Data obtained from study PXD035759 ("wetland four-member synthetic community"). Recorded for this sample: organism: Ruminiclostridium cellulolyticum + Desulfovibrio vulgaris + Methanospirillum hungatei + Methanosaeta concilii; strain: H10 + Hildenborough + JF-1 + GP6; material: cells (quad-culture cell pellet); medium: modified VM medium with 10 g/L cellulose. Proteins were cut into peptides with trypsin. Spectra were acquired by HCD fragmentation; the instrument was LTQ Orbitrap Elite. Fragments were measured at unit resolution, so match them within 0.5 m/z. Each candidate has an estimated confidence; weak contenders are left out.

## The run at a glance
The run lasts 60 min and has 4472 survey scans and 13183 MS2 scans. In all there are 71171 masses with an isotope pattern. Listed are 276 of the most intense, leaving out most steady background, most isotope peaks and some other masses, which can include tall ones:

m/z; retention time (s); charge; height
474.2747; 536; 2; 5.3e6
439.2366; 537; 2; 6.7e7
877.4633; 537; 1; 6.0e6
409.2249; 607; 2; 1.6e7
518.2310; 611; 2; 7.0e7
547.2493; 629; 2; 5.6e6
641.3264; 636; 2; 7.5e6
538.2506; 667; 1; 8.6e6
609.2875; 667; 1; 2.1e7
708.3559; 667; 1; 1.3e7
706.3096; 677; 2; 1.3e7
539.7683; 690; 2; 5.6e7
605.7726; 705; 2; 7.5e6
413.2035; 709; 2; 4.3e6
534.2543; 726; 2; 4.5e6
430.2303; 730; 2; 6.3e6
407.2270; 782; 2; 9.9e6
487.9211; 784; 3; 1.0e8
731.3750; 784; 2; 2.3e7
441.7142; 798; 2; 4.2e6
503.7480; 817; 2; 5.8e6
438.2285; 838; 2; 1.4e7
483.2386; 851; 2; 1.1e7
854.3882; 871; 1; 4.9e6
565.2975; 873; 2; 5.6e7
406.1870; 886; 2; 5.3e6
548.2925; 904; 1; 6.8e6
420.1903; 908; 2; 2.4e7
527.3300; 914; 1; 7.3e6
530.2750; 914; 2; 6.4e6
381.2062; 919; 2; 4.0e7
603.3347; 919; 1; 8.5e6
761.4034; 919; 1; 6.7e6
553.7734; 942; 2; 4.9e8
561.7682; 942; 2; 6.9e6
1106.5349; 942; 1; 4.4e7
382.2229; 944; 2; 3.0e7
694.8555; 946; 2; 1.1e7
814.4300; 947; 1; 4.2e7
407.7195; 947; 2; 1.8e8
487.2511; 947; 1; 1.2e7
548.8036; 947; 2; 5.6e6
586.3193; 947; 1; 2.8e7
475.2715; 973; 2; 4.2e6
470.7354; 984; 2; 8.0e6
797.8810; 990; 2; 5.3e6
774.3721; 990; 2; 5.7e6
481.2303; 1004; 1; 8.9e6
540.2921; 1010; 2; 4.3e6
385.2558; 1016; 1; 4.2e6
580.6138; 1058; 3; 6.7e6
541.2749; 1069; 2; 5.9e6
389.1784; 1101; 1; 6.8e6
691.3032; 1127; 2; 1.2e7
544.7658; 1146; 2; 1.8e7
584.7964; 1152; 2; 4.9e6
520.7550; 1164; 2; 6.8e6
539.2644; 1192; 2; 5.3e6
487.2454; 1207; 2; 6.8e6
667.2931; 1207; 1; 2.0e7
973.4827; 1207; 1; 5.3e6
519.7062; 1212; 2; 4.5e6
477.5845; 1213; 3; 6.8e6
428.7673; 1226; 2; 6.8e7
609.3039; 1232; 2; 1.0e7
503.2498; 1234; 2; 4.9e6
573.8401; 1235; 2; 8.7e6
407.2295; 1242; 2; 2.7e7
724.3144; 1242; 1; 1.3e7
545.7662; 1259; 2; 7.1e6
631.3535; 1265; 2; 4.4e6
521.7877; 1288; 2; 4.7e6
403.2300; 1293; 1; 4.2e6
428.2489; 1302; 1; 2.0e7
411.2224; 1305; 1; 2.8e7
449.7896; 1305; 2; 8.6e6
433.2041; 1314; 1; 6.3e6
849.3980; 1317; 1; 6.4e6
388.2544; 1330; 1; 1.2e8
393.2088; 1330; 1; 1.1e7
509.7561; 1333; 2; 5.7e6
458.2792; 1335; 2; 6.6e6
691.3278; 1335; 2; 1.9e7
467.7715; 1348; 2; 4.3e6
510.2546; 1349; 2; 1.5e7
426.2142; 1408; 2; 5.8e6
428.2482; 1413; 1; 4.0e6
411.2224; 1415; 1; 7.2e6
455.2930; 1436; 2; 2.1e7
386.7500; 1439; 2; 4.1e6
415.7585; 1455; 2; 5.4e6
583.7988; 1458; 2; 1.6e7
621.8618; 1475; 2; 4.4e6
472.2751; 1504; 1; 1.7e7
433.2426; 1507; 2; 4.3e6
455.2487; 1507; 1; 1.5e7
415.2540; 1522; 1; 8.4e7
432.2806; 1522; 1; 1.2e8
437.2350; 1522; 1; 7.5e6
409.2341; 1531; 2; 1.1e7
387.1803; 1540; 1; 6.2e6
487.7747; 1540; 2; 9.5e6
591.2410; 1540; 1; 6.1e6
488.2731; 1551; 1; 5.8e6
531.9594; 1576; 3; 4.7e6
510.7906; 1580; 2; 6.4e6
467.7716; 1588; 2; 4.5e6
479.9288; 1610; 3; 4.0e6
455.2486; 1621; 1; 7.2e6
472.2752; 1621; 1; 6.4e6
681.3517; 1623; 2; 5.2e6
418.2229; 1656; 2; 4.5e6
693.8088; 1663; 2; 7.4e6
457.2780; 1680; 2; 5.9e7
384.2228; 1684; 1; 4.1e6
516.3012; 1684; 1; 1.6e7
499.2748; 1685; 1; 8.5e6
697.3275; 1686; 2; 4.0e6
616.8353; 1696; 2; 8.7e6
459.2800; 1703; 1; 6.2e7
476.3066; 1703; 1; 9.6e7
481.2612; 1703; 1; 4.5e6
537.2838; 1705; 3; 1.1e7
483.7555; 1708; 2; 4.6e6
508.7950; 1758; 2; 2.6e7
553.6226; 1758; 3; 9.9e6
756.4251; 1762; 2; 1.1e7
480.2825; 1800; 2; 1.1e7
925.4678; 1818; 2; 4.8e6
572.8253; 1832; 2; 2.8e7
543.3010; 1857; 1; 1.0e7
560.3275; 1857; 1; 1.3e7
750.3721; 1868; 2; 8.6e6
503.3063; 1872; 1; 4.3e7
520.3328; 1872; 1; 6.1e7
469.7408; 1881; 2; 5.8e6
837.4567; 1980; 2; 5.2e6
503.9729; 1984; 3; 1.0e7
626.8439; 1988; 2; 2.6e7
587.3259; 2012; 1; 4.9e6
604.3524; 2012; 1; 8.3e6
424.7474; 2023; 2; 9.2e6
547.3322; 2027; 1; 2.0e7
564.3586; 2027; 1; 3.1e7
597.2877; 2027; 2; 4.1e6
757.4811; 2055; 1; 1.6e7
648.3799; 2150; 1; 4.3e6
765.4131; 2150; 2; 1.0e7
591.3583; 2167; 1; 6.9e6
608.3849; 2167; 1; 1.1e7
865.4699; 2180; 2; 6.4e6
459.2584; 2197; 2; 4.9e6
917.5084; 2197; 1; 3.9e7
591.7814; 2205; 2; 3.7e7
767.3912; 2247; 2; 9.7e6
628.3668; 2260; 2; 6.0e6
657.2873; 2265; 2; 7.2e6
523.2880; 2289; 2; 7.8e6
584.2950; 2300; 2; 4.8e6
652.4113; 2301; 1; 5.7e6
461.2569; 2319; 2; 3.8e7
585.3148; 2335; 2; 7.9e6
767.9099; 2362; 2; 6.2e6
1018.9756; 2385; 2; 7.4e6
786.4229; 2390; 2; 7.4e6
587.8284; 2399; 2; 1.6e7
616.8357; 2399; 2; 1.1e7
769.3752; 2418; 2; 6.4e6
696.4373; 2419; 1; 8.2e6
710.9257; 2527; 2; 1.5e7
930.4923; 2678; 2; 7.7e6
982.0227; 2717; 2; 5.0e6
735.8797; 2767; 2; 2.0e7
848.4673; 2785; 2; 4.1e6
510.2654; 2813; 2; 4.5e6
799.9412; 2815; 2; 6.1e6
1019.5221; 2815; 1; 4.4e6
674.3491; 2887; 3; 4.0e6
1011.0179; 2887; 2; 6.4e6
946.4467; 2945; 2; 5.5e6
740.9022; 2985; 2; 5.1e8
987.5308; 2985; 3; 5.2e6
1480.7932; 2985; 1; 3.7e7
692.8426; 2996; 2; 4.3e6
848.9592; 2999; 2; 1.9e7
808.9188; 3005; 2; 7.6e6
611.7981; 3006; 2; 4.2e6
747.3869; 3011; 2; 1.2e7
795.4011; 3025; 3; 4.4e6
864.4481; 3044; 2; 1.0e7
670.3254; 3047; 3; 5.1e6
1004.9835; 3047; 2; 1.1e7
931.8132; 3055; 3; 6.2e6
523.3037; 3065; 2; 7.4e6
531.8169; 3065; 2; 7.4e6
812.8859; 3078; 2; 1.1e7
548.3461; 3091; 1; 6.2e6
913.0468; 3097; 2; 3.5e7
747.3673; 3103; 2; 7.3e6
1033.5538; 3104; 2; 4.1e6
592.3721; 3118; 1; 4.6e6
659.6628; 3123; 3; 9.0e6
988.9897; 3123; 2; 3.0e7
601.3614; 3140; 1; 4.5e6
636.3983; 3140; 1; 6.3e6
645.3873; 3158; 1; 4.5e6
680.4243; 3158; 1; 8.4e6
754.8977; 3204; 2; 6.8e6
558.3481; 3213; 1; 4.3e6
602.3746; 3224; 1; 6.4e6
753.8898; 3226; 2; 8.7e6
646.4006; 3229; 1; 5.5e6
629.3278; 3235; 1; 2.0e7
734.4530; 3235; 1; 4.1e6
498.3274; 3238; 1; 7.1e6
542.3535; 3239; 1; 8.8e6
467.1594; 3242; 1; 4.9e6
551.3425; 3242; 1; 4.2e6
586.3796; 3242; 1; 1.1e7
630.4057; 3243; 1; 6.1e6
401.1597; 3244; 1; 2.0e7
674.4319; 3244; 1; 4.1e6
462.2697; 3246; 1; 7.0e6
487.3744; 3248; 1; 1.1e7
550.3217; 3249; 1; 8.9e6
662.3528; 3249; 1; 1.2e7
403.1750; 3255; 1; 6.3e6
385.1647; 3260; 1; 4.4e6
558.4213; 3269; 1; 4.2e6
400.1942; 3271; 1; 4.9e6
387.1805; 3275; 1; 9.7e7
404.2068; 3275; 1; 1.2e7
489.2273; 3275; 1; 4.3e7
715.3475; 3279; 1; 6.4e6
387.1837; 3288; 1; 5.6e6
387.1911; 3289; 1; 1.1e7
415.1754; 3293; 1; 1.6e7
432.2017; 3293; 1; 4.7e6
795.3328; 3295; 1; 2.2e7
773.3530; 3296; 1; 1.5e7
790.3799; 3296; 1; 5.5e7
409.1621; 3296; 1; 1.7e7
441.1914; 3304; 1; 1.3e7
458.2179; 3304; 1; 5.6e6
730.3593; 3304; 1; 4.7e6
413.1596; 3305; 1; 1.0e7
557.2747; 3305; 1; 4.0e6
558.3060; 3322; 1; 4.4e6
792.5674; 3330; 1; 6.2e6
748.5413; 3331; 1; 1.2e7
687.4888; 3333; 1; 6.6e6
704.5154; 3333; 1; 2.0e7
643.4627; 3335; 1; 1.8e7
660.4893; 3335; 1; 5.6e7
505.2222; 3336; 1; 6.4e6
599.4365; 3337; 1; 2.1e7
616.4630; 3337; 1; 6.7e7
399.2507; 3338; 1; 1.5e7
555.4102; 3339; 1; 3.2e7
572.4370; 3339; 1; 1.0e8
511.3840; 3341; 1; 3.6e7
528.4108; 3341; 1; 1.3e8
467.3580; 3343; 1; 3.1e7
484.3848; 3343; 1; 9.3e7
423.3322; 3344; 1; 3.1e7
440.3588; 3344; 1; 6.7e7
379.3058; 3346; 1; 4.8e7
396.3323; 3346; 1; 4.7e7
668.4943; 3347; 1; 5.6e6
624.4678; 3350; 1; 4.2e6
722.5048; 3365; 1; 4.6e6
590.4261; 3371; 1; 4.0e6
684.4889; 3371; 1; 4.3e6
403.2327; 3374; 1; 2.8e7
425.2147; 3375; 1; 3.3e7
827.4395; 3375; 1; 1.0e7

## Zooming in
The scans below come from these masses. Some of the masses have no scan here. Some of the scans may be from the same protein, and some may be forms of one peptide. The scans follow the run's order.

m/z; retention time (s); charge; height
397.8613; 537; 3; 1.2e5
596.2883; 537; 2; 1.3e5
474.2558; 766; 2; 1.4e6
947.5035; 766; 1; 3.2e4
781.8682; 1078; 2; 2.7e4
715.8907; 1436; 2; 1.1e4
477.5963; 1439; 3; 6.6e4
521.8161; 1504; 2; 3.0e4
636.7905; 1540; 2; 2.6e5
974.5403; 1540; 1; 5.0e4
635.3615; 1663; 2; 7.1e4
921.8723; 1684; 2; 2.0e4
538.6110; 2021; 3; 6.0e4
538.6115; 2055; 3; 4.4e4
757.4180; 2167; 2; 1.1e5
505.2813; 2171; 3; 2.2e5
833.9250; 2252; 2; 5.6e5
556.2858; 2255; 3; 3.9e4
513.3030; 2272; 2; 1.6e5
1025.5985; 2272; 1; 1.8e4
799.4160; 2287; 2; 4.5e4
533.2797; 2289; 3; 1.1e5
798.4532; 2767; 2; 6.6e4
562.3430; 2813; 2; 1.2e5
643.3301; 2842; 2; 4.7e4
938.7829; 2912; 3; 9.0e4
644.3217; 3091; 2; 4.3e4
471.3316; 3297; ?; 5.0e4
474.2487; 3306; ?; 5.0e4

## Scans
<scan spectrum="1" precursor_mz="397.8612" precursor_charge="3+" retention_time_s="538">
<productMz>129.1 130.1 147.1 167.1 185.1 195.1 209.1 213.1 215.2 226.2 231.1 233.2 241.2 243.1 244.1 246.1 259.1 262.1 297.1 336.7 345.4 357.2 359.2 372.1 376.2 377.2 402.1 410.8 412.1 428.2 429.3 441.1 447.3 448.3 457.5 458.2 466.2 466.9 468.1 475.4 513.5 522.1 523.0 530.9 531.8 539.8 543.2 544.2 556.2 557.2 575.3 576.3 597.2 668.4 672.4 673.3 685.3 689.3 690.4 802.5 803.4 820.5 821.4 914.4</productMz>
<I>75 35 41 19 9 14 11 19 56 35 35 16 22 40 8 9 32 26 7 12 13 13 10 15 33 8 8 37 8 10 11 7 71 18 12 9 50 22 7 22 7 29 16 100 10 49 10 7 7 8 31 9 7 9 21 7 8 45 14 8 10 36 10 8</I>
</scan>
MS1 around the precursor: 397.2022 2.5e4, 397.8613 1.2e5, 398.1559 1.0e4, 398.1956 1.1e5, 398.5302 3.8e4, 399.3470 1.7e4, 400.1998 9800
Peaks accounted for: y1 +K at 147.1, y2 +D at 262.1, y3 +N at 376.2, y4 +A at 447.3, y5 +K at 575.3, y6 +N at 689.3, y6++ at 345.4, y7 +M at 820.5, y7++ at 410.8, y8++ +E at 475.4, y9++ +E at 539.8, b2 +IE at 243.1, b3 +E at 372.1, b8++ at 466.2, y1-H2O at 129.1, y3-NH3 at 359.2, y5-H2O at 557.2, y7-NH3 at 803.4, a2 at 215.2, y3 isotope at 377.2, y4 isotope at 448.3, y5 isotope at 576.3, y6 isotope at 690.4, y7 isotope at 821.4
Proposed sequence: IEEMNKANDK (0.99)
Protein: Small ribosomal subunit protein uS19 (rpsS, B8I7Y3)

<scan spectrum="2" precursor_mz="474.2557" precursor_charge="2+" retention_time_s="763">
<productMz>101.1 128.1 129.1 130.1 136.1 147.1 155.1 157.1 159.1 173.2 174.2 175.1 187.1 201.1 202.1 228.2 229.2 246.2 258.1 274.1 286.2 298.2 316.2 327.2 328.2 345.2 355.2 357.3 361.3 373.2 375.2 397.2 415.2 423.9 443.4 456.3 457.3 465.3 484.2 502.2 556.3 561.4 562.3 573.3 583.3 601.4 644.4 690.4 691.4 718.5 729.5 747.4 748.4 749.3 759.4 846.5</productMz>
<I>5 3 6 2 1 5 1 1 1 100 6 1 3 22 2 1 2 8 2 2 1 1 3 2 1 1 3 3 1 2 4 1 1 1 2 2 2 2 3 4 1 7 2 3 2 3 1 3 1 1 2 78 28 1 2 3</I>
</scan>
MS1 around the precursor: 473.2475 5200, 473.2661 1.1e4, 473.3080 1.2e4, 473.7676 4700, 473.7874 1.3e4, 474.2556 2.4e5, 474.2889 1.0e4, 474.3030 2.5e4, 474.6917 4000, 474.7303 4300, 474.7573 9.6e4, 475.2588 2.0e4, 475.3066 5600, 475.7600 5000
Peaks accounted for: y1 +K at 147.1, y2 +V at 246.2, y3 +E at 375.2, y5 +SV at 561.4, y6 +E at 690.4, y7 +G at 747.4, y8 +V at 846.5, b2 +TV at 201.1, b6 at 573.3, y1-H2O at 129.1, y3-H2O at 357.3, y7-H2O at 729.5, a2 at 173.2, y5 isotope at 562.3, y6 isotope at 691.4, y7 isotope at 748.4
Proposed sequence: TVGESVEVK (0.99)
Protein: Deoxyribose-phosphate aldolase (deoC, B8I9D0)

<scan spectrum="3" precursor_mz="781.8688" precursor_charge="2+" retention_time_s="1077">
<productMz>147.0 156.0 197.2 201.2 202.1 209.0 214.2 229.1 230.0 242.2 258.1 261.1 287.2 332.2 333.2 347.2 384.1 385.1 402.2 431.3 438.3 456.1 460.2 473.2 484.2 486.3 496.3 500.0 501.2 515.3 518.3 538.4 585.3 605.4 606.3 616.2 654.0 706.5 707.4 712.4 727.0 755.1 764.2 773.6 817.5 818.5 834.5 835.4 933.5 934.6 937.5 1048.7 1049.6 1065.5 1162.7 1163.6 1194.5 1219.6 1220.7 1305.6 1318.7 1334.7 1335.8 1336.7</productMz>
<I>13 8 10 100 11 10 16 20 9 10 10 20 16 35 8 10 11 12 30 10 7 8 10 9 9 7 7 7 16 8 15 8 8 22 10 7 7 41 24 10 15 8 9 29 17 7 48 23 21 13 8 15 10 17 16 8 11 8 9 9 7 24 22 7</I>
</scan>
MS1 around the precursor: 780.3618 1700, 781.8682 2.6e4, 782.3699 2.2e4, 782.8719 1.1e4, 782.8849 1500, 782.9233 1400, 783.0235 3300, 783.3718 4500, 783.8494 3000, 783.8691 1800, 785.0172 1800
Peaks accounted for: y1 +K at 147.0, y2 +N at 261.1, y3 +A at 332.2, y4 +V at 431.3, y5 +S at 518.3, y6 +S at 605.4, y7 +T at 706.5, y8 +Q at 834.5, y9 +V at 933.5, y10 +D at 1048.7, y11 +N at 1162.7, y12 +G at 1219.6, y13 +N[+0.9840] at 1334.7, b2 +DI at 229.1, b5 +N[+0.9840]GN at 515.3, y5-NH3 at 501.2, y8-NH3 at 817.5, b4-NH3 at 384.1, b7-NH3 at 712.4, a2 at 201.2, y6 isotope at 606.3, y7 isotope at 707.4, y8-NH3 isotope at 818.5, y8 isotope at 835.4, y9 isotope at 934.6, y10 isotope at 1049.6, y11 isotope at 1163.6, y13 isotope at 1335.8
Proposed sequence: DIN[+0.9840]GNDVQTSSVANK (0.85) or DINGN[+0.9840]DVQTSSVANK (0.10)
Protein: Peptidase M23 (Ccel_2548, B8I6B1)

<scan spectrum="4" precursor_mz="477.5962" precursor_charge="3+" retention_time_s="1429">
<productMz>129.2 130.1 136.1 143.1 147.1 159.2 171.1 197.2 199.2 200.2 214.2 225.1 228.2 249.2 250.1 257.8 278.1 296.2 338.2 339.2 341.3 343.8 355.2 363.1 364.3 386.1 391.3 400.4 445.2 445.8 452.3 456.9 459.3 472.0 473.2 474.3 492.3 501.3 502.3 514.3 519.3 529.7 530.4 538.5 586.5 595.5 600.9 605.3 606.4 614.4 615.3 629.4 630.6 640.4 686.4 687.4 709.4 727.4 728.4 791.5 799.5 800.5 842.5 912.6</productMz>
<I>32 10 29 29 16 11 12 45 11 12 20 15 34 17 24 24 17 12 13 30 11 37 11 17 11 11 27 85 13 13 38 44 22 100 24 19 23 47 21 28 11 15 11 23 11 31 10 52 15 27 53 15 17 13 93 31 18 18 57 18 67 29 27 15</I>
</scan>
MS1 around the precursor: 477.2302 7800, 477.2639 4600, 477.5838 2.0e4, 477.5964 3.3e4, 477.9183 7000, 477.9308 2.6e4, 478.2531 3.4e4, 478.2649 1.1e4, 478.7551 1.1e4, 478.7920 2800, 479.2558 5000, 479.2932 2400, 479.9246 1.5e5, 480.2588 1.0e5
Peaks accounted for: y1 +K at 147.1, y3 +PR at 400.4, y4 +N at 514.3, y4++ at 257.8, y5 +D at 629.4, y6 +G at 686.4, y6++ at 343.8, y7 +L at 799.5, y8 +I at 912.6, y8++ at 456.9, y9++ +Y at 538.5, y10++ +N at 595.5, b4 at 519.3, b8++ at 459.3, y1-H2O at 129.2, b2-NH3 at 225.1, b3-H2O at 338.2, b4-H2O at 501.3, b5-H2O at 614.4, a2 at 214.2, parent-H2O+++ at 472.0, imm. Y at 136.1, b4-H2O isotope at 502.3, y6 isotope at 687.4, y7 isotope at 800.5
Proposed sequence: QINYILGDNPRK (0.99)
Protein: Glucanase (Ccel_0734, B8I7V6)

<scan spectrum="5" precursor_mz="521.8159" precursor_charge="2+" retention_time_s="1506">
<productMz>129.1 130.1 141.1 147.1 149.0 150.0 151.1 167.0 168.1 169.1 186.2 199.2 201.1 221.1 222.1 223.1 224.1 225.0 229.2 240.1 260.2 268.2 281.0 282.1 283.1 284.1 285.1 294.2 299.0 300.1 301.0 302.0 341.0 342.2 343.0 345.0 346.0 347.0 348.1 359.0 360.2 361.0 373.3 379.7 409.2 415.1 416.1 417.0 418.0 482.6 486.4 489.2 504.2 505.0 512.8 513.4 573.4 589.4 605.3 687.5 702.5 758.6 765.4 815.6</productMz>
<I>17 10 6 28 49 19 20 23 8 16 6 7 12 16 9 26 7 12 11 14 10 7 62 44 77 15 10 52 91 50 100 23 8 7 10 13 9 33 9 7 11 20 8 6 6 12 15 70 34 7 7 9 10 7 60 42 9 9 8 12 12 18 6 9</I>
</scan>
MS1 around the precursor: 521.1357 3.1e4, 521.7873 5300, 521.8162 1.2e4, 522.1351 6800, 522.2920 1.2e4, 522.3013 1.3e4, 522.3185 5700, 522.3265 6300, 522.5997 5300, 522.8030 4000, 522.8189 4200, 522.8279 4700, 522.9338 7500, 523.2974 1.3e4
Peaks accounted for: y1 +K at 147.1, y2 +I at 260.2, y3 +L at 373.3, y4 +I at 486.4, y5 +S at 573.4, y6 +N at 687.5, y7 +A at 758.6, y7++ at 379.7, b2 +QG at 186.2, y1-H2O at 129.1, b2-NH3 at 169.1, b3-NH3 at 268.2, b8-H2O at 765.4, parent-H2O++ at 512.8
Proposed sequence: QGVANSILIK (0.90)
Protein: Enolase (eno, B8I4U1)

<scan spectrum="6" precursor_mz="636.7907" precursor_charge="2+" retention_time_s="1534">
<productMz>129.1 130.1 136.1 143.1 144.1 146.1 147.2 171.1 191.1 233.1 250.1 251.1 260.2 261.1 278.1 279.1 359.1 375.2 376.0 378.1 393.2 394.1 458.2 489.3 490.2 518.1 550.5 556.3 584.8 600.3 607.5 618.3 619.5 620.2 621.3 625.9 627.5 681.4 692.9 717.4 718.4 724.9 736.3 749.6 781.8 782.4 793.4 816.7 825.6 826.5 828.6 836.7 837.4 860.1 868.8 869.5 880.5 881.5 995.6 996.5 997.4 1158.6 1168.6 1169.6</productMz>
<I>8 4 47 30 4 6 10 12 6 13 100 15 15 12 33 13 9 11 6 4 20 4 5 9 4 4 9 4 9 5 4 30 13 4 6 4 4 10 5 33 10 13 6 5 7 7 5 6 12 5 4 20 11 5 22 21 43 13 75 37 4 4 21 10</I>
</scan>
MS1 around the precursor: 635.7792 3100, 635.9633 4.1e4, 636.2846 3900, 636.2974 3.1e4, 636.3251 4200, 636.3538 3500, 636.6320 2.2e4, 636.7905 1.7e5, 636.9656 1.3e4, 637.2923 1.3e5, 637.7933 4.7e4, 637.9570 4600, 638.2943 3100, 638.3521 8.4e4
Peaks accounted for: y1 +K at 147.2, y2 +I at 260.2, y3 +D at 375.2, y4 +N at 489.3, y5 +E at 618.3, y6 +V at 717.4, y7 +Y at 880.5, y8 +D at 995.6, y9 +Y at 1158.6, b2 +NY at 278.1, b3 +D at 393.2, b4 +Y at 556.3, y1-H2O at 129.1, y5-H2O at 600.3, a2 at 250.1, imm. Y at 136.1, b3 isotope at 394.1, y5 isotope at 619.5, y6 isotope at 718.4, y7 isotope at 881.5, y8 isotope at 996.5
Proposed sequence: NYDYVENDIK (0.99)
Protein: Deoxyribose-phosphate aldolase (deoC, B8I9D0)

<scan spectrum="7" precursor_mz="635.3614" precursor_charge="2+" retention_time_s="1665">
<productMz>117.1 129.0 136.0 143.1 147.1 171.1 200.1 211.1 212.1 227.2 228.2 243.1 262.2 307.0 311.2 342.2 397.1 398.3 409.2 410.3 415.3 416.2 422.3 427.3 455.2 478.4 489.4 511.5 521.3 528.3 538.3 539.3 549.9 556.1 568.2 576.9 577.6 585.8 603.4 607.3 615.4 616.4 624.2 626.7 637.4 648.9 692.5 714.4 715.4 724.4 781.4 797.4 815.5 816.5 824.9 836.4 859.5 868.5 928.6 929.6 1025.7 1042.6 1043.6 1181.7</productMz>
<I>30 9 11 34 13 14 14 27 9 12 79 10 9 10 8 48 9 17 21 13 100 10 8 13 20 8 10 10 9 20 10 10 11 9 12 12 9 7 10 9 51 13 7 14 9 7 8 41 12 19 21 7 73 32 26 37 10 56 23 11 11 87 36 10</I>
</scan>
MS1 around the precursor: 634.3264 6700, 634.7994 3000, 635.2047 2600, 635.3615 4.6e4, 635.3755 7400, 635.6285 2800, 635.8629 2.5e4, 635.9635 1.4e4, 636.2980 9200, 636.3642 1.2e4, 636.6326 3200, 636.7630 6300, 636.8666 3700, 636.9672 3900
Peaks accounted for: y1 +K at 147.1, y4 +PNG at 415.3, y5 +L at 528.3, y6 +S at 615.4, y7 +V at 714.4, y8 +T at 815.5, y9 +L at 928.6, y10 +N at 1042.6, y11++ +Q at 585.8, b2 +VQ at 228.2, b3 +N at 342.2, b4 +L at 455.2, y1-H2O at 129.0, y4-H2O at 397.1, y4-NH3 at 398.3, y8-H2O at 797.4, b2-NH3 at 211.1, b5-H2O at 538.3, b5-NH3 at 539.3, b6-H2O at 637.4, b7-H2O at 724.4, a2 at 200.1, a4 at 427.3, parent-H2O++ at 626.7, y4 isotope at 416.2, y6 isotope at 616.4, y7 isotope at 715.4, y8 isotope at 816.5, y9 isotope at 929.6, y10 isotope at 1043.6
Proposed sequence: VQNLTVSLPNGK (0.99)
Protein: NUDIX hydrolase (Ccel_1753, B8I2W1)

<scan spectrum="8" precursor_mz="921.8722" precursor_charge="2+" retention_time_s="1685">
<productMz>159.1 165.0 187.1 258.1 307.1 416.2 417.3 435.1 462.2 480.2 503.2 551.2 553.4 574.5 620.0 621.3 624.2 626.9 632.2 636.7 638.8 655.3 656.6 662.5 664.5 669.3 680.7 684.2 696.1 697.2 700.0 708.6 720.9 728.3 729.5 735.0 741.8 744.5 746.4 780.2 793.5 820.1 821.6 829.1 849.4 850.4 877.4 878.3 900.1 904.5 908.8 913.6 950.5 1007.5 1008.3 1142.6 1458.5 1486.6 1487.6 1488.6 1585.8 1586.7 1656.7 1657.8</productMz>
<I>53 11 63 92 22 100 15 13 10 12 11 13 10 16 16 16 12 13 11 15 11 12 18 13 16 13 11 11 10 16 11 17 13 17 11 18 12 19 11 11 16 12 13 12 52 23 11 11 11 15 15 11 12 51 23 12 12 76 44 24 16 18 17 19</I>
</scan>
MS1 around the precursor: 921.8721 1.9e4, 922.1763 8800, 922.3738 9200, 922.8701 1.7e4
Peaks accounted for: no ion series assigned
Proposed sequence: no confident match

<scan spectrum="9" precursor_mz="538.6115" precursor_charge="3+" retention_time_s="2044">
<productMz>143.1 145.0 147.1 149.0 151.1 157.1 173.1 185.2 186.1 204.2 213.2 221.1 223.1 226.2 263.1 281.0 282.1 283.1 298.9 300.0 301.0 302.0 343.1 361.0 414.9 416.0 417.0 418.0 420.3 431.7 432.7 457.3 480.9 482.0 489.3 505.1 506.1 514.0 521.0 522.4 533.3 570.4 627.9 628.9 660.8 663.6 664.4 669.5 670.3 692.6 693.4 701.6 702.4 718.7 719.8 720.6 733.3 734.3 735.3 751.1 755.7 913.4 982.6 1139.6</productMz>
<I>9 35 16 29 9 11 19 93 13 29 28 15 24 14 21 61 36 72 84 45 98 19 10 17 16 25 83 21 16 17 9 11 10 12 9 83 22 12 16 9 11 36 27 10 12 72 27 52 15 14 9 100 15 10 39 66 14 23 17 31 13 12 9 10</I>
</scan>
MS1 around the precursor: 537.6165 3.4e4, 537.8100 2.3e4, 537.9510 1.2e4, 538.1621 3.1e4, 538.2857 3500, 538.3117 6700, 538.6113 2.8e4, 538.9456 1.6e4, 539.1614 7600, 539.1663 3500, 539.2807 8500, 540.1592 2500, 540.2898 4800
Peaks accounted for: y1 +K at 147.1, y2 +G at 204.2, y4 +TD at 420.3, y5 +I at 533.3, y8 +NHE at 913.4, y9++ +L at 514.0, y9+++ at 343.1, y10 +I at 1139.6, y10++ at 570.4, y12++ +DM[+15.9949] at 701.6, y13++ +V at 751.1, b2 +LV at 213.2, b13++ at 734.3, a2 at 185.2, y8++ or b4-H2O at 457.3
Proposed sequence: LVDM[+15.9949]ILNHEITDGK (0.99)
Protein: NUDIX hydrolase (Ccel_1753, B8I2W1)

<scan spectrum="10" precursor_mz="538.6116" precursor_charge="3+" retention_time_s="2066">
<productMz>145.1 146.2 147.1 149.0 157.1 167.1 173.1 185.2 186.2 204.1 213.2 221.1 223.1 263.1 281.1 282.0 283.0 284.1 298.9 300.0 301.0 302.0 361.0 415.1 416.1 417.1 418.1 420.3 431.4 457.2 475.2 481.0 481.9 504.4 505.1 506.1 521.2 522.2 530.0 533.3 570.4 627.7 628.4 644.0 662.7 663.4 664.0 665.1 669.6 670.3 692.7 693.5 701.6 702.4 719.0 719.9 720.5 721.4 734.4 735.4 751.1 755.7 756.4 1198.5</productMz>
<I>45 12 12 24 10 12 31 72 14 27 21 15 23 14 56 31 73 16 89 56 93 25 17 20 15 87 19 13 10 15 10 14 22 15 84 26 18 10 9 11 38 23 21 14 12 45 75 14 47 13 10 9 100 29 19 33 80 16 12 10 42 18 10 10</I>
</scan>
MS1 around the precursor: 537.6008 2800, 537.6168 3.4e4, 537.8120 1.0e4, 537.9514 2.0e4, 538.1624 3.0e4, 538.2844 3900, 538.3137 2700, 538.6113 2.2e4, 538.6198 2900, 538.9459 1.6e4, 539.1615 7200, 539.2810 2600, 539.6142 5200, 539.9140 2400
The same precursor as scan 9 and at about the same time. Recurring here: scan 9's b13++, y1, y2, y4, y5, y10++, y12++ and y13++.
Peaks accounted for: y1 +K at 147.1, y2 +G at 204.1, y4 +TD at 420.3, y5 +I at 533.3, y10++ at 570.4, y11++ +M[+15.9949] at 644.0, y12++ +D at 701.6, y13++ +V at 751.1, b2 +LV at 213.2, b4 +DM[+15.9949] at 475.2, b13++ at 734.4, a2 at 185.2, y8++ or b4-H2O at 457.2
Proposed sequence: LVDM[+15.9949]ILNHEITDGK (0.99)
Protein: NUDIX hydrolase (Ccel_1753, B8I2W1)

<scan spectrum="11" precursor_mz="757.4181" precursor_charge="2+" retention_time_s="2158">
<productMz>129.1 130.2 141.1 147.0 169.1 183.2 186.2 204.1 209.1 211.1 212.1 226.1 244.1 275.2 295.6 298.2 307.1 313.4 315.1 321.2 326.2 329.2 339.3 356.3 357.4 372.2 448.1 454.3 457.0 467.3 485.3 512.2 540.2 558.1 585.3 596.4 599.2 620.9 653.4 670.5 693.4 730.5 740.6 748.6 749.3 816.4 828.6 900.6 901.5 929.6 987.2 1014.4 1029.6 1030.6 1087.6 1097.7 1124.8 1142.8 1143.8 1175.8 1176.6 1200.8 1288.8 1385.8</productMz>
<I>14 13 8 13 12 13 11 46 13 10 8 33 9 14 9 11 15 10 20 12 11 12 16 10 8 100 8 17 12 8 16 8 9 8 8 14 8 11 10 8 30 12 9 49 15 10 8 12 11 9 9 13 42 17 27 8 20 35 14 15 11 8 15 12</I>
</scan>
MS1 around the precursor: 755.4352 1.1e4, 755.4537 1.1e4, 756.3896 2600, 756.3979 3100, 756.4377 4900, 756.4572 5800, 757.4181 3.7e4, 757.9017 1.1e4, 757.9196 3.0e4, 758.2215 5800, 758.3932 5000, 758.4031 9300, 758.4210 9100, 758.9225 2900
Peaks accounted for: y1 +K at 147.0, y2 +G at 204.1, y3 +A at 275.2, y4 +P at 372.2, y5 +L at 485.3, y8 +TLE at 828.6, y9 +T at 929.6, y11 +DM at 1175.8, y12 +L at 1288.8, y13 +P at 1385.8, y13++ at 693.4, b2 +KP at 226.1, b3 +L at 339.3, b4 +D at 454.3, b5 +M at 585.3, b8 +TTL at 900.6, b9 +E at 1029.6, b10 +L at 1142.8, y1-H2O at 129.1, y2-H2O at 186.2, y5-H2O at 467.3, y6-H2O at 596.4, b2-NH3 at 209.1, b3-H2O at 321.2, parent-H2O++ at 748.6, b9 isotope at 1030.6, b10 isotope at 1143.8, y11 isotope at 1176.6
Proposed sequence: KPLDMTTLELPAGK (0.99)
Protein: NUDIX hydrolase (Ccel_1753, B8I2W1)

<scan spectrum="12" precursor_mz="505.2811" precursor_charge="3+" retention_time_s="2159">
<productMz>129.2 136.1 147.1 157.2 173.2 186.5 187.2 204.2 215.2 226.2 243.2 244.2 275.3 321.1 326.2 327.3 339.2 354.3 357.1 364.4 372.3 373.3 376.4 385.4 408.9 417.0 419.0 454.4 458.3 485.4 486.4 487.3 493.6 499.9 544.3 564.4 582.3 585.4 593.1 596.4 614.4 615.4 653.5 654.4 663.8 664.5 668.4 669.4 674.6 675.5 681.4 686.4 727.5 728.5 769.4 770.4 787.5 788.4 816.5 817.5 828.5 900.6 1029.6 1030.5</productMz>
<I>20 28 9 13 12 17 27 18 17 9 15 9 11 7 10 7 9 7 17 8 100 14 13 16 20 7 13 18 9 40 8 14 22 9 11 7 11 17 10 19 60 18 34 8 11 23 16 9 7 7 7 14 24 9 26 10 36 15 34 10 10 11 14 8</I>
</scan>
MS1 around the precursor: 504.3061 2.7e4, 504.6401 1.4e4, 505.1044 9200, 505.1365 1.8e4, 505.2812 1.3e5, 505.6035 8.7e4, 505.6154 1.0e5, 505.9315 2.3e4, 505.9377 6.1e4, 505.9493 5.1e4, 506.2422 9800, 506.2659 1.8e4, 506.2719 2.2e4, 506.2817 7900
Same neutral mass as scan 11, at another charge and at about the same time. Recurring here: scan 11's b8, b9, y1, y2, y3, y4, y5 and y8.
Peaks accounted for: y1 +K at 147.1, y2 +G at 204.2, y3 +A at 275.3, y4 +P at 372.3, y5 +L at 485.4, y5++ at 243.2, y6 +E at 614.4, y7 +L at 727.5, y7++ at 364.4, y8 +T at 828.5, b2 +KP at 226.2, b3 +L at 339.2, b4 +D at 454.4, b5 +M at 585.4, b6 +T at 686.4, b7 +T at 787.5, b8 +L at 900.6, b9 +E at 1029.6, y4-H2O at 354.3, y6-H2O at 596.4, b6-H2O at 668.4, b7-H2O at 769.4, b7-H2O++ at 385.4, b13-H2O++ at 675.5, y4 isotope at 373.3, y5 isotope at 486.4, y6 isotope at 615.4, y7 isotope at 728.5, b7-H2O isotope at 770.4, b7 isotope at 788.4, b9 isotope at 1030.5
Proposed sequence: KPLDMTTLELPAGK (0.99)
Protein: NUDIX hydrolase (Ccel_1753, B8I2W1)

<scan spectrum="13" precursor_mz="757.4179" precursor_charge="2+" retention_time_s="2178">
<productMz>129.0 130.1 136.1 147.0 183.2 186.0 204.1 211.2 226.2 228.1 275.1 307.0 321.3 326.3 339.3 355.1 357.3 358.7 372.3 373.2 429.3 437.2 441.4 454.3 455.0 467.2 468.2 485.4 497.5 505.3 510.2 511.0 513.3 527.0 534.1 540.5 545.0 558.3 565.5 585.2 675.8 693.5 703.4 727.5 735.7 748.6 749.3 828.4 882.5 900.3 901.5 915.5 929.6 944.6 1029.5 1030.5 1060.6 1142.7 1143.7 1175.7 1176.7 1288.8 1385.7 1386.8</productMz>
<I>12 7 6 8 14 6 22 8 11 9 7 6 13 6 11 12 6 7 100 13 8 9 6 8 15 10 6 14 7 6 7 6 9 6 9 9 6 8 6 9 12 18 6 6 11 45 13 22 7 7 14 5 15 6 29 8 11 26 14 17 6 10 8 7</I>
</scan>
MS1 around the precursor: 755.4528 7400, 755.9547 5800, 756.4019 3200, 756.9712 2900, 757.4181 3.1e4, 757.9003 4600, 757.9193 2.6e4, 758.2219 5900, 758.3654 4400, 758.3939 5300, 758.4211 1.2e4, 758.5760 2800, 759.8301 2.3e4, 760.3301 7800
The same neutral mass as scan 12, at another charge and at about the same time. The peaks in common include that scan's b9, y1, y2, y3, y4, y5, y7 and y8.
Peaks accounted for: y1 +K at 147.0, y2 +G at 204.1, y3 +A at 275.1, y4 +P at 372.3, y5 +L at 485.4, y7 +LE at 727.5, y8 +T at 828.4, y9 +T at 929.6, y10 +M at 1060.6, y11 +D at 1175.7, y12 +L at 1288.8, y13 +P at 1385.7, y13++ at 693.5, b2 +KP at 226.2, b3 +L at 339.3, b4 +D at 454.3, b5 +M at 585.2, b9 at 1029.5, b10 +L at 1142.7, y1-H2O at 129.0, b3-H2O at 321.3, b4-NH3 at 437.2, b8-H2O at 882.5, parent-H2O++ at 748.6, y4 isotope at 373.2, b9 isotope at 1030.5, b10 isotope at 1143.7, y11 isotope at 1176.7, y13 isotope at 1386.8
Proposed sequence: KPLDMTTLELPAGK (0.99)
Protein: NUDIX hydrolase (Ccel_1753, B8I2W1)

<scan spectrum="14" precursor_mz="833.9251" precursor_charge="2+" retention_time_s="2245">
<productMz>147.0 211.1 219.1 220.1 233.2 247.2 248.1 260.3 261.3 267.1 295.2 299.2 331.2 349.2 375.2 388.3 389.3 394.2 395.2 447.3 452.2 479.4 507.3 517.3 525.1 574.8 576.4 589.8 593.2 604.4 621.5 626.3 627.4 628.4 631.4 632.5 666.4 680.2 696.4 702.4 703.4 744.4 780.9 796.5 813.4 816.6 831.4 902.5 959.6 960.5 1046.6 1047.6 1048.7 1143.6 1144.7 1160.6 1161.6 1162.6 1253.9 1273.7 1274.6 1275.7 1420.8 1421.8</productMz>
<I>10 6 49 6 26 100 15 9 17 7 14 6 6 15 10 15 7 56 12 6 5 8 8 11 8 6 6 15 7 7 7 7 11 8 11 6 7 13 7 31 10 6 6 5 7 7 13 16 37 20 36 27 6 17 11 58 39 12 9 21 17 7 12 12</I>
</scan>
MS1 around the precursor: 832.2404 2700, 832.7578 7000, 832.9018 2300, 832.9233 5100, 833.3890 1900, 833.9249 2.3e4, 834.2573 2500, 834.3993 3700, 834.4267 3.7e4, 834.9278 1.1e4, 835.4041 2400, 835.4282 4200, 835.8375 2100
Peaks accounted for: y1 +K at 147.0, y2 +I at 260.3, y3 +A at 331.2, y4 +G at 388.3, y5 +E at 517.3, y6 +N at 631.4, y7 +A at 702.4, y8 +E at 831.4, y9 +A at 902.5, y9++ at 452.2, y10 +G at 959.6, y11 +S at 1046.6, y12 +N at 1160.6, y13 +I at 1273.7, y14 +F at 1420.8, b2 +VF at 247.2, b3 +F at 394.2, b4 +I at 507.3, b5 +N at 621.5, y8-H2O at 813.4, y12-NH3 at 1143.6, b5-NH3 at 604.4, a2 at 219.1, a4 at 479.4, b3 isotope at 395.2, y7 isotope at 703.4, y10 isotope at 960.5, y11 isotope at 1047.6, y12-NH3 isotope at 1144.7, y12 isotope at 1161.6, y13 isotope at 1274.6, y14 isotope at 1421.8
Proposed sequence: VFFINSGAEANEGAIK (0.99)
Protein: Aminotransferase class-III (Ccel_1612, B8I2H1)

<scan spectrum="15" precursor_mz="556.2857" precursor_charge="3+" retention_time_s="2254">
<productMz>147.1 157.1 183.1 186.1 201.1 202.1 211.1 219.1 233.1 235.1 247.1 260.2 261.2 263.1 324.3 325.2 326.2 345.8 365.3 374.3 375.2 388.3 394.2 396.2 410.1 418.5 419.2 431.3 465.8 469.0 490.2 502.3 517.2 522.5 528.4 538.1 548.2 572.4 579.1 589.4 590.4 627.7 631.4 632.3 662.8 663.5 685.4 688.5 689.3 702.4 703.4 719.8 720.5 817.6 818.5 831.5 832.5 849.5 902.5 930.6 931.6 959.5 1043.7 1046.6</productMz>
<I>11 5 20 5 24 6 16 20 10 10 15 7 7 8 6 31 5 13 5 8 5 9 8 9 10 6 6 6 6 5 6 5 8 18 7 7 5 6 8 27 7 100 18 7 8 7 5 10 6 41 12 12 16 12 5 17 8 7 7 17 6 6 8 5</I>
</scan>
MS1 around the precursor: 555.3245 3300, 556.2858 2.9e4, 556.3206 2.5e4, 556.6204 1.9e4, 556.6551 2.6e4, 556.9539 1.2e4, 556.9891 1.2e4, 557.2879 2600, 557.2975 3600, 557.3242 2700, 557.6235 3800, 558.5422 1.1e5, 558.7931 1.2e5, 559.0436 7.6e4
Same neutral mass as scan 14, at another charge and at about the same time. The peaks in common include scan 14's y4, y5, y6, y7, y8, y9, y10 and y11.
Peaks accounted for: y1 +K at 147.1, y2 +I at 260.2, y4 +GA at 388.3, y5 +E at 517.2, y6 +N at 631.4, y7 +A at 702.4, y8 +E at 831.5, y9 +A at 902.5, y10 +G at 959.5, y11 +S at 1046.6, b2 +VF at 247.1, b3 +F at 394.2, y7-NH3 at 685.4, a2 at 219.1, y6 isotope at 632.3, y7 isotope at 703.4, y8 isotope at 832.5
Proposed sequence: VFFINSGAEANEGAIK (0.99)
Protein: Aminotransferase class-III (Ccel_1612, B8I2H1)

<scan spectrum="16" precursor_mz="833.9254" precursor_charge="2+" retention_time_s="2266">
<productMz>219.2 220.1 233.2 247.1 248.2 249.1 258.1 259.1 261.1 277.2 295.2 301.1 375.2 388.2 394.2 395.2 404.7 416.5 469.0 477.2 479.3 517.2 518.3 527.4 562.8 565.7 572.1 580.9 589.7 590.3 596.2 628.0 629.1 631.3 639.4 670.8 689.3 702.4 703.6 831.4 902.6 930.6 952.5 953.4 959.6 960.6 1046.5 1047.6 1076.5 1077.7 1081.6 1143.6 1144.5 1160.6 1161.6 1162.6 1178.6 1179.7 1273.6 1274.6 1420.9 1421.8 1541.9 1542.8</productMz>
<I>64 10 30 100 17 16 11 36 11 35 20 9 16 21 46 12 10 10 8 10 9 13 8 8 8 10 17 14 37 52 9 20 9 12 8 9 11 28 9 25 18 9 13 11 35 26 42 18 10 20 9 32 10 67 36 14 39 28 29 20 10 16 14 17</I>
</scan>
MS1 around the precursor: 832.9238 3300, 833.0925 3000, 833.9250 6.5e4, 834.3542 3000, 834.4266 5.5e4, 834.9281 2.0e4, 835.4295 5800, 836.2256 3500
Same precursor as scan 14 and at about the same time. Recurring here: that scan's y6, y7, y8, y9, y10, y11, y12 and y13.
Peaks accounted for: y4 at 388.2, y5 +E at 517.2, y6 +N at 631.3, y7 +A at 702.4, y8 +E at 831.4, y8++ at 416.5, y9 +A at 902.6, y10 +G at 959.6, y11 +S at 1046.5, y12 +N at 1160.6, y12++ at 580.9, y13 +I at 1273.6, b2 +VF at 247.1, b3 +F at 394.2, a2 at 219.2, a4 at 479.3, b3 isotope at 395.2, y10 isotope at 960.6, y11 isotope at 1047.6, y12 isotope at 1161.6, y13 isotope at 1274.6
Proposed sequence: VFFINSGAEANEGAIK (0.99)
Protein: Aminotransferase class-III (Ccel_1612, B8I2H1)

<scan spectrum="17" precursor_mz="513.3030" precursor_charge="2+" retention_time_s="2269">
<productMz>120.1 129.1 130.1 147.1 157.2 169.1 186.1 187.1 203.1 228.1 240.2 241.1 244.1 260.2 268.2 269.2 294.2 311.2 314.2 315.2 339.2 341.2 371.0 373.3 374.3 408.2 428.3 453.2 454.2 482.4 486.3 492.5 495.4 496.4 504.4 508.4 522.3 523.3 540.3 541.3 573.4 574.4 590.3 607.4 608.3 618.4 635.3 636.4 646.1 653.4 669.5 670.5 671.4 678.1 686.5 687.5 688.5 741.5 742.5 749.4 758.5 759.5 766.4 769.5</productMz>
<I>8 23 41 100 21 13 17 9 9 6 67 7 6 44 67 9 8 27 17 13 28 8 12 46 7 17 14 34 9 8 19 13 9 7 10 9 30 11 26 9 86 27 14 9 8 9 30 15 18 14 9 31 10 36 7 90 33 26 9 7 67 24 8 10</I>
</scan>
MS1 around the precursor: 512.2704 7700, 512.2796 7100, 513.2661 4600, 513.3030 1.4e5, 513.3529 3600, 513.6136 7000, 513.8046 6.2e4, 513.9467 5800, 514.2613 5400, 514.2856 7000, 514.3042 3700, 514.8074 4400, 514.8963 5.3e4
Compared with scan 5, the neutral mass is about 17.03 Da lighter. Recurring here: that scan's y1, y2, y3, y4, y5, y6 and y7. Moved by the same mass: scan 5's b2 to 169.1.
Peaks accounted for: y1 +K at 147.1, y2 +I at 260.2, y3 +L at 373.3, y4 +I at 486.3, y5 +S at 573.4, y6 +N at 687.5, y7 +A at 758.5, b2 +[-17.0265]-QG at 169.1, b3 +V at 268.2, b4 +A at 339.2, b5 +N at 453.2, b6 +S at 540.3, b7 +I at 653.4, b8 +L at 766.4, y1-H2O at 129.1, y1-NH3 at 130.1, y6-H2O at 669.5, y7-NH3 at 741.5, b6-H2O at 522.3, b7-H2O at 635.3, b8-NH3 at 749.4, a3 at 240.2, a4 at 311.2, parent-H2O++ at 504.4, y3 isotope at 374.3, b5 isotope at 454.2, b6 isotope at 541.3, y5 isotope at 574.4, y6 isotope at 688.5, y7-NH3 isotope at 742.5, y7 isotope at 759.5
Proposed sequence: [-17.0265]-QGVANSILIK (0.99)
Protein: Enolase (eno, B8I4U1)

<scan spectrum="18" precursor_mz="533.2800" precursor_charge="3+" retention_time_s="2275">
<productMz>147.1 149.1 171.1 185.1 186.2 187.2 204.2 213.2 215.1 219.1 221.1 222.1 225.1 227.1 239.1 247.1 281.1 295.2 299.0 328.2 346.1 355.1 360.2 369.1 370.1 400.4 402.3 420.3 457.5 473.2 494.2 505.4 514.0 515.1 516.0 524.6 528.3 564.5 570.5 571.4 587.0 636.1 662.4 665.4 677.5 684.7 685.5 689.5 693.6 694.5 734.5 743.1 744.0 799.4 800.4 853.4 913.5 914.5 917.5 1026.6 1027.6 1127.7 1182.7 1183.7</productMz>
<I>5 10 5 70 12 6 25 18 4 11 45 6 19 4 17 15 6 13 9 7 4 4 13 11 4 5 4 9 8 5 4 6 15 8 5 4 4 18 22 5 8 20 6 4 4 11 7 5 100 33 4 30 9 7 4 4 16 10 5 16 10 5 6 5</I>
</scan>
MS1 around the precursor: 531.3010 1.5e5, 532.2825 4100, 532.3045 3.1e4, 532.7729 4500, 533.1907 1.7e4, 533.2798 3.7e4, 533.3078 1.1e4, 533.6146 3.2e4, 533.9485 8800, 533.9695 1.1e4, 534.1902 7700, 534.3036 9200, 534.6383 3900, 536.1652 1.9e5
Relative to scan 9, the neutral mass is about 15.99 Da lighter. The peaks in common include scan 9's b2, y1, y2, y4, y8, y9++ and y10++. Moved by the same mass, divided by the ion's charge: scan 9's y12++ to 693.6, y13++ to 743.1.
Peaks accounted for: y1 +K at 147.1, y2 +G at 204.2, y4 +TD at 420.3, y6 +EI at 662.4, y8 +NH at 913.5, y8++ at 457.5, y9 +L at 1026.6, y9++ at 514.0, y10++ +I at 570.5, y11++ +M at 636.1, y12++ +D at 693.6, y13++ +V at 743.1, b2 +LV at 213.2, b3 +D at 328.2, y4-H2O at 402.3, a2 at 185.1, y8 isotope at 914.5, y9 isotope at 1027.6
Proposed sequence: LVDMILNHEITDGK (0.99)
Protein: NUDIX hydrolase (Ccel_1753, B8I2W1)

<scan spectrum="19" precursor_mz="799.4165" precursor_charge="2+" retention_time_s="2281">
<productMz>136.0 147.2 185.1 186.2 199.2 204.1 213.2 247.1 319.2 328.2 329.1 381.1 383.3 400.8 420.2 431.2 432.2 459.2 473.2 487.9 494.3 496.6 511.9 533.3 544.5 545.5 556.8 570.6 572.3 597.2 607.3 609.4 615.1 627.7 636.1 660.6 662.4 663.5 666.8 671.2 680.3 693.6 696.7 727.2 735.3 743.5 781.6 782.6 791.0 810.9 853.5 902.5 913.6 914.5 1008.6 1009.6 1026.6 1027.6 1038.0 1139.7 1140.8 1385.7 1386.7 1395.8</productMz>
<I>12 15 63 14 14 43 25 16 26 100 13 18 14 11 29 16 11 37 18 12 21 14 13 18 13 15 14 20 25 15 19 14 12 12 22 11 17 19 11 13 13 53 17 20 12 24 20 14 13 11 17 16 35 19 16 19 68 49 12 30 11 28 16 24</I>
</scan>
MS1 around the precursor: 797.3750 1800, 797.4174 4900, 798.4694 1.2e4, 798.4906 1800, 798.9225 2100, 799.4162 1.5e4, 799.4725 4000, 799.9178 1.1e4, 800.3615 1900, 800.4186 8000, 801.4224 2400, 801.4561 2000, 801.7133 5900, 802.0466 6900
Same neutral mass as scan 18, in a different charge state and at about the same time. The peaks in common include scan 18's y1, y2, y4, y6, y8, y9, y10++ and y12++.
Peaks accounted for: y1 +K at 147.2, y2 +G at 204.1, y3 +D at 319.2, y4 +T at 420.2, y5 +I at 533.3, y6 +E at 662.4, y8 +NH at 913.6, y9 +L at 1026.6, y10 +I at 1139.7, y10++ at 570.6, y12 +DM at 1385.7, y12++ at 693.6, b2 +LV at 213.2, b3 +D at 328.2, b4 +M at 459.2, b5 +I at 572.3, a2 at 185.1, a4 at 431.2, y8 isotope at 914.5, y9 isotope at 1027.6, y10 isotope at 1140.8, y12 isotope at 1386.7
Proposed sequence: LVDMILNHEITDGK (0.99)
Protein: NUDIX hydrolase (Ccel_1753, B8I2W1)

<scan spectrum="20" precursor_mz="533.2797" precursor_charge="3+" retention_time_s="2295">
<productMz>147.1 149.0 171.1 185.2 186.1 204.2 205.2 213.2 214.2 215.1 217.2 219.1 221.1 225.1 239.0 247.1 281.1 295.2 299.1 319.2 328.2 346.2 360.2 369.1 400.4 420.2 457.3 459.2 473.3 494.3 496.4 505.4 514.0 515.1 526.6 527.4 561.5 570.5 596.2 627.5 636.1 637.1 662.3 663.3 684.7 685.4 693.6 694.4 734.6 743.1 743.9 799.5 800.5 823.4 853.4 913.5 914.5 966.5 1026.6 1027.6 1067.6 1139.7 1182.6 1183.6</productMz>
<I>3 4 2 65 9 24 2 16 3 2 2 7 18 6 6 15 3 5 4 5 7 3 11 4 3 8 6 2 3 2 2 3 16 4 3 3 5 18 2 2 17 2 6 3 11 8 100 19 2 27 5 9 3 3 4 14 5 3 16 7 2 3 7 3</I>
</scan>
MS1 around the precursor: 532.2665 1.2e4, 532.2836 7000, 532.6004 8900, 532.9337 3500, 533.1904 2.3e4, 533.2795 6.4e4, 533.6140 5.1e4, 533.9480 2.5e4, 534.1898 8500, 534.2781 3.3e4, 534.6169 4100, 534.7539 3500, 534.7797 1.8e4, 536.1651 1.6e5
The same precursor as scan 18 and at about the same time. The peaks in common include scan 18's y8, y8++, y9, y9++, y10++, y11++, y12++ and y13++.
Peaks accounted for: y1 +K at 147.1, y2 +G at 204.2, y3 +D at 319.2, y4 +T at 420.2, y6 +EI at 662.3, y8 +NH at 913.5, y8++ at 457.3, y9 +L at 1026.6, y9++ at 514.0, y10 +I at 1139.7, y10++ at 570.5, y11++ +M at 636.1, y12++ +D at 693.6, y13++ +V at 743.1, b2 +LV at 213.2, b3 +D at 328.2, b4 +M at 459.2, b6 +IL at 685.4, a2 at 185.2, y12-H2O++ or y12-NH3++ at 684.7, y7 or b7 at 799.5, y6 isotope at 663.3, y8 isotope at 914.5, y9 isotope at 1027.6
Proposed sequence: LVDMILNHEITDGK (0.99)
Protein: NUDIX hydrolase (Ccel_1753, B8I2W1)

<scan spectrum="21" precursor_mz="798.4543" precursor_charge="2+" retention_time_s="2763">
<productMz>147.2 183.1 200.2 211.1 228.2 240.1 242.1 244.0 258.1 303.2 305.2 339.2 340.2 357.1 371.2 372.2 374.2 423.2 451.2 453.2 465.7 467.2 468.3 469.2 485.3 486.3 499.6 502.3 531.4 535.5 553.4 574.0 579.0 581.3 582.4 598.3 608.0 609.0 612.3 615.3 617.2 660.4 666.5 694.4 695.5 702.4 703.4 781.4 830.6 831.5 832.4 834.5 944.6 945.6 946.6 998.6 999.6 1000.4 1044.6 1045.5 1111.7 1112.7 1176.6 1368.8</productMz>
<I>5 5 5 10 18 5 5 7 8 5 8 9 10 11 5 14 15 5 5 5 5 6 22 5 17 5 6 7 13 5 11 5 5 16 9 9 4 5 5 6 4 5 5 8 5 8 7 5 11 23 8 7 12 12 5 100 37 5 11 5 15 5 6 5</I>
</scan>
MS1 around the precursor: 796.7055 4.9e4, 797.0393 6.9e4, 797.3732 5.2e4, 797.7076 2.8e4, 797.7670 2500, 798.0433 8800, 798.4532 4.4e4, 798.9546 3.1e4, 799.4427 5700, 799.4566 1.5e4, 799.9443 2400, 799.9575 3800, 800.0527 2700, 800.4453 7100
Peaks accounted for: y1 +K at 147.2, y3 +SA at 305.2, y5 +IL at 531.4, y6 +E at 660.4, y8 +GI at 830.6, y10 +PA at 998.6, y11 +L at 1111.7, y13 +EQ at 1368.8, b2 +LN at 228.2, b3 +E at 357.1, b4 +Q at 485.3, b5 +L at 598.3, b2-NH3 at 211.1, b3-H2O at 339.2, b3-NH3 at 340.2, b4-H2O at 467.2, b4-NH3 at 468.3, b5-NH3 at 581.3, b4-NH3 isotope at 469.2, b4 isotope at 486.3, y10 isotope at 999.6, y11 isotope at 1112.7
Proposed sequence: LNEQLPAGIEILSAK (0.99)
Protein: DUF2344 domain-containing protein (Ccel_1318, B8I174)

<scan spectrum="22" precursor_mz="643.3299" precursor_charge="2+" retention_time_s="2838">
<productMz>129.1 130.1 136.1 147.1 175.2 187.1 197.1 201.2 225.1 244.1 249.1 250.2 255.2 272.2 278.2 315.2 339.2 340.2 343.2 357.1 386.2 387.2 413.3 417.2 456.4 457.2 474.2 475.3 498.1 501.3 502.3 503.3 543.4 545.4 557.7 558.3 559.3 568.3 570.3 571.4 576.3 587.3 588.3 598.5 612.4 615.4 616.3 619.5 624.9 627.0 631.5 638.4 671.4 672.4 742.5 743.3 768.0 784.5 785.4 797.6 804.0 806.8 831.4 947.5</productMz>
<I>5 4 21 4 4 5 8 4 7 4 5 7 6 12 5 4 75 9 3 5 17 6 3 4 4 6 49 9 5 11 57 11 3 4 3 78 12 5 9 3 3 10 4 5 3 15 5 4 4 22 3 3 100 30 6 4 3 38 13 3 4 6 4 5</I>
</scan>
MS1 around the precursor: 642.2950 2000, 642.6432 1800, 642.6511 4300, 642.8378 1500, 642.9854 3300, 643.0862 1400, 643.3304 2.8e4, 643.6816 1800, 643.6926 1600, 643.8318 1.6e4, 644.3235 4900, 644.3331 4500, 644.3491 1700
Peaks accounted for: y1 +R at 175.2, y2 +P at 272.2, y3 +N at 386.2, y4 +D at 501.3, y5 +G at 558.3, y6 +L at 671.4, y7 +I at 784.5, y8 +Y at 947.5, b2 +[-17.0265]-QI at 225.1, b3 +N at 339.2, b4 +Y at 502.3, b5 +I at 615.4, y2-NH3 at 255.2, a2 at 197.1, y8++ or a4 at 474.2, imm. Y at 136.1, y3 isotope at 387.2, b4 isotope at 503.3, y5 isotope at 559.3, b5 isotope at 616.3, y6 isotope at 672.4
Proposed sequence: [-17.0265]-QINYILGDNPR (0.99)
Protein: Glucanase (Ccel_0734, B8I7V6)

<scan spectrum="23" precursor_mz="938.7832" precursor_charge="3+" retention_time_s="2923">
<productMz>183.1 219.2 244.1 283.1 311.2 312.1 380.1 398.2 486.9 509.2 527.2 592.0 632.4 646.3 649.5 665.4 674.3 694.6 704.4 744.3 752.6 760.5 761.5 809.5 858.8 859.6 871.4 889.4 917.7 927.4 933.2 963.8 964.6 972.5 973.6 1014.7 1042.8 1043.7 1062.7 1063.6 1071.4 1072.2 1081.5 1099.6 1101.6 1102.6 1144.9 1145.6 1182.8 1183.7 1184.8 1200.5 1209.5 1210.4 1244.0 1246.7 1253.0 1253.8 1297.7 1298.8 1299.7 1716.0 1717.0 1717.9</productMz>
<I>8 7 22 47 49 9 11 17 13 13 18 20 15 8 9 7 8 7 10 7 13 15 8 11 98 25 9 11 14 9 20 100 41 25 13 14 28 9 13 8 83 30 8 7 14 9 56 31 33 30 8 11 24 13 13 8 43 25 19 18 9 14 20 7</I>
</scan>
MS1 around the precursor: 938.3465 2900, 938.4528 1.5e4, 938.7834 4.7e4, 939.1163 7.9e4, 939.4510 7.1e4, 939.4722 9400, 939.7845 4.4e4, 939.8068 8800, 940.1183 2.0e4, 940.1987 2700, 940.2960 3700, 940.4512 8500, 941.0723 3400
Peaks accounted for: y2 +PK at 244.1, y5 +PYQ at 632.4, y6 +K at 760.5, y8 +PD at 972.5, y8++ at 486.9, y10 +PL at 1182.8, y10++ at 592.0, y11++ +F at 665.4, y13++ +SS at 752.6, y15 +PD at 1716.0, y15++ at 858.8, y17++ +PI at 963.8, y19++ +GT at 1042.8, y20++ +G at 1071.4, y21++ +F at 1144.9, y22++ +E at 1209.5, y23++ +S at 1253.0, b2 +M[+15.9949]Y at 311.2, b3 +S at 398.2, b4 +E at 527.2, b5 +F at 674.3, b8 +GGT at 889.4, b10 +PI at 1099.6, b3-H2O at 380.1, b4-H2O at 509.2, b8-H2O at 871.4, b10-H2O at 1081.5, a2 at 283.1, a5 at 646.3, y6 isotope at 761.5, y8 isotope at 973.6, y10 isotope at 1183.7
Proposed sequence: M[+15.9949]YSEFGGTPIPDSSFPLPDKPYQPK (0.99)
Protein: Glucanase (Ccel_0734, B8I7V6)

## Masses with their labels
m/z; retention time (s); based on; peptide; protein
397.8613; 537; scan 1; IEEMNKANDK; rpsS
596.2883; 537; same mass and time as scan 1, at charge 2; IEEMNKANDK; rpsS
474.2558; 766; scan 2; TVGESVEVK; deoC
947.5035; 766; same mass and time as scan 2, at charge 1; TVGESVEVK; deoC
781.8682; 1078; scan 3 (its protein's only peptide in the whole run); DIN[+0.9840]GNDVQTSSVANK (site uncertain); Peptidase M23 (B8I6B1) (rests on one peptide)
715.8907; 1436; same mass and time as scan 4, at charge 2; QINYILGDNPRK; Glucanase (B8I7V6)
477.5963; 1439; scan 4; QINYILGDNPRK; Glucanase (B8I7V6)
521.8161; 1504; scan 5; QGVANSILIK; eno
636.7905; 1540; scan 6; NYDYVENDIK; deoC
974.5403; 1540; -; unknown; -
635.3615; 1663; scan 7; VQNLTVSLPNGK; NUDIX hydrolase (B8I2W1)
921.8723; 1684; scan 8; unknown; -
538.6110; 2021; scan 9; LVDM[+15.9949]ILNHEITDGK; NUDIX hydrolase (B8I2W1)
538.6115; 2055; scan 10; LVDM[+15.9949]ILNHEITDGK; NUDIX hydrolase (B8I2W1)
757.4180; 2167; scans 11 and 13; KPLDMTTLELPAGK; NUDIX hydrolase (B8I2W1)
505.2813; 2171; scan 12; KPLDMTTLELPAGK; NUDIX hydrolase (B8I2W1)
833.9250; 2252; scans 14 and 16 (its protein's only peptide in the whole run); VFFINSGAEANEGAIK; Aminotransferase class-III (B8I2H1) (rests on one peptide)
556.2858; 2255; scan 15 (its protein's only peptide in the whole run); VFFINSGAEANEGAIK; Aminotransferase class-III (B8I2H1) (rests on one peptide)
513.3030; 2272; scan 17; [-17.0265]-QGVANSILIK; eno
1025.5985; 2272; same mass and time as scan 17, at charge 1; [-17.0265]-QGVANSILIK; eno
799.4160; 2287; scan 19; LVDMILNHEITDGK; NUDIX hydrolase (B8I2W1)
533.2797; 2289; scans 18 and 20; LVDMILNHEITDGK; NUDIX hydrolase (B8I2W1)
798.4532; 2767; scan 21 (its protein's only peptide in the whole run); LNEQLPAGIEILSAK; DUF2344 domain-containing protein (B8I174) (rests on one peptide)
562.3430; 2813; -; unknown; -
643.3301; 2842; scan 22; [-17.0265]-QINYILGDNPR; Glucanase (B8I7V6)
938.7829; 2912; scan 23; M[+15.9949]YSEFGGTPIPDSSFPLPDKPYQPK; Glucanase (B8I7V6)
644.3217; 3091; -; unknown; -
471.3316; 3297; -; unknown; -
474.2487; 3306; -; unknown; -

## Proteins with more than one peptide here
- Scans 2 and 6: 2 peptides of Deoxyribose-phosphate aldolase (deoC, B8I9D0). These scans cover residues 106-115 and 178-186 of its 223 residues.
- Scans 4, 22 and 23: 3 peptides of Glucanase (Ccel_0734, B8I7V6). These scans cover residues 403-414 and 493-517 of its 737 residues.
- Scans 7, 9, 10, 11, 12, 13, 18, 19 and 20: 3 peptides of NUDIX hydrolase (Ccel_1753, B8I2W1). These scans cover residues 21-32, 64-77 and 152-165 of its 180 residues.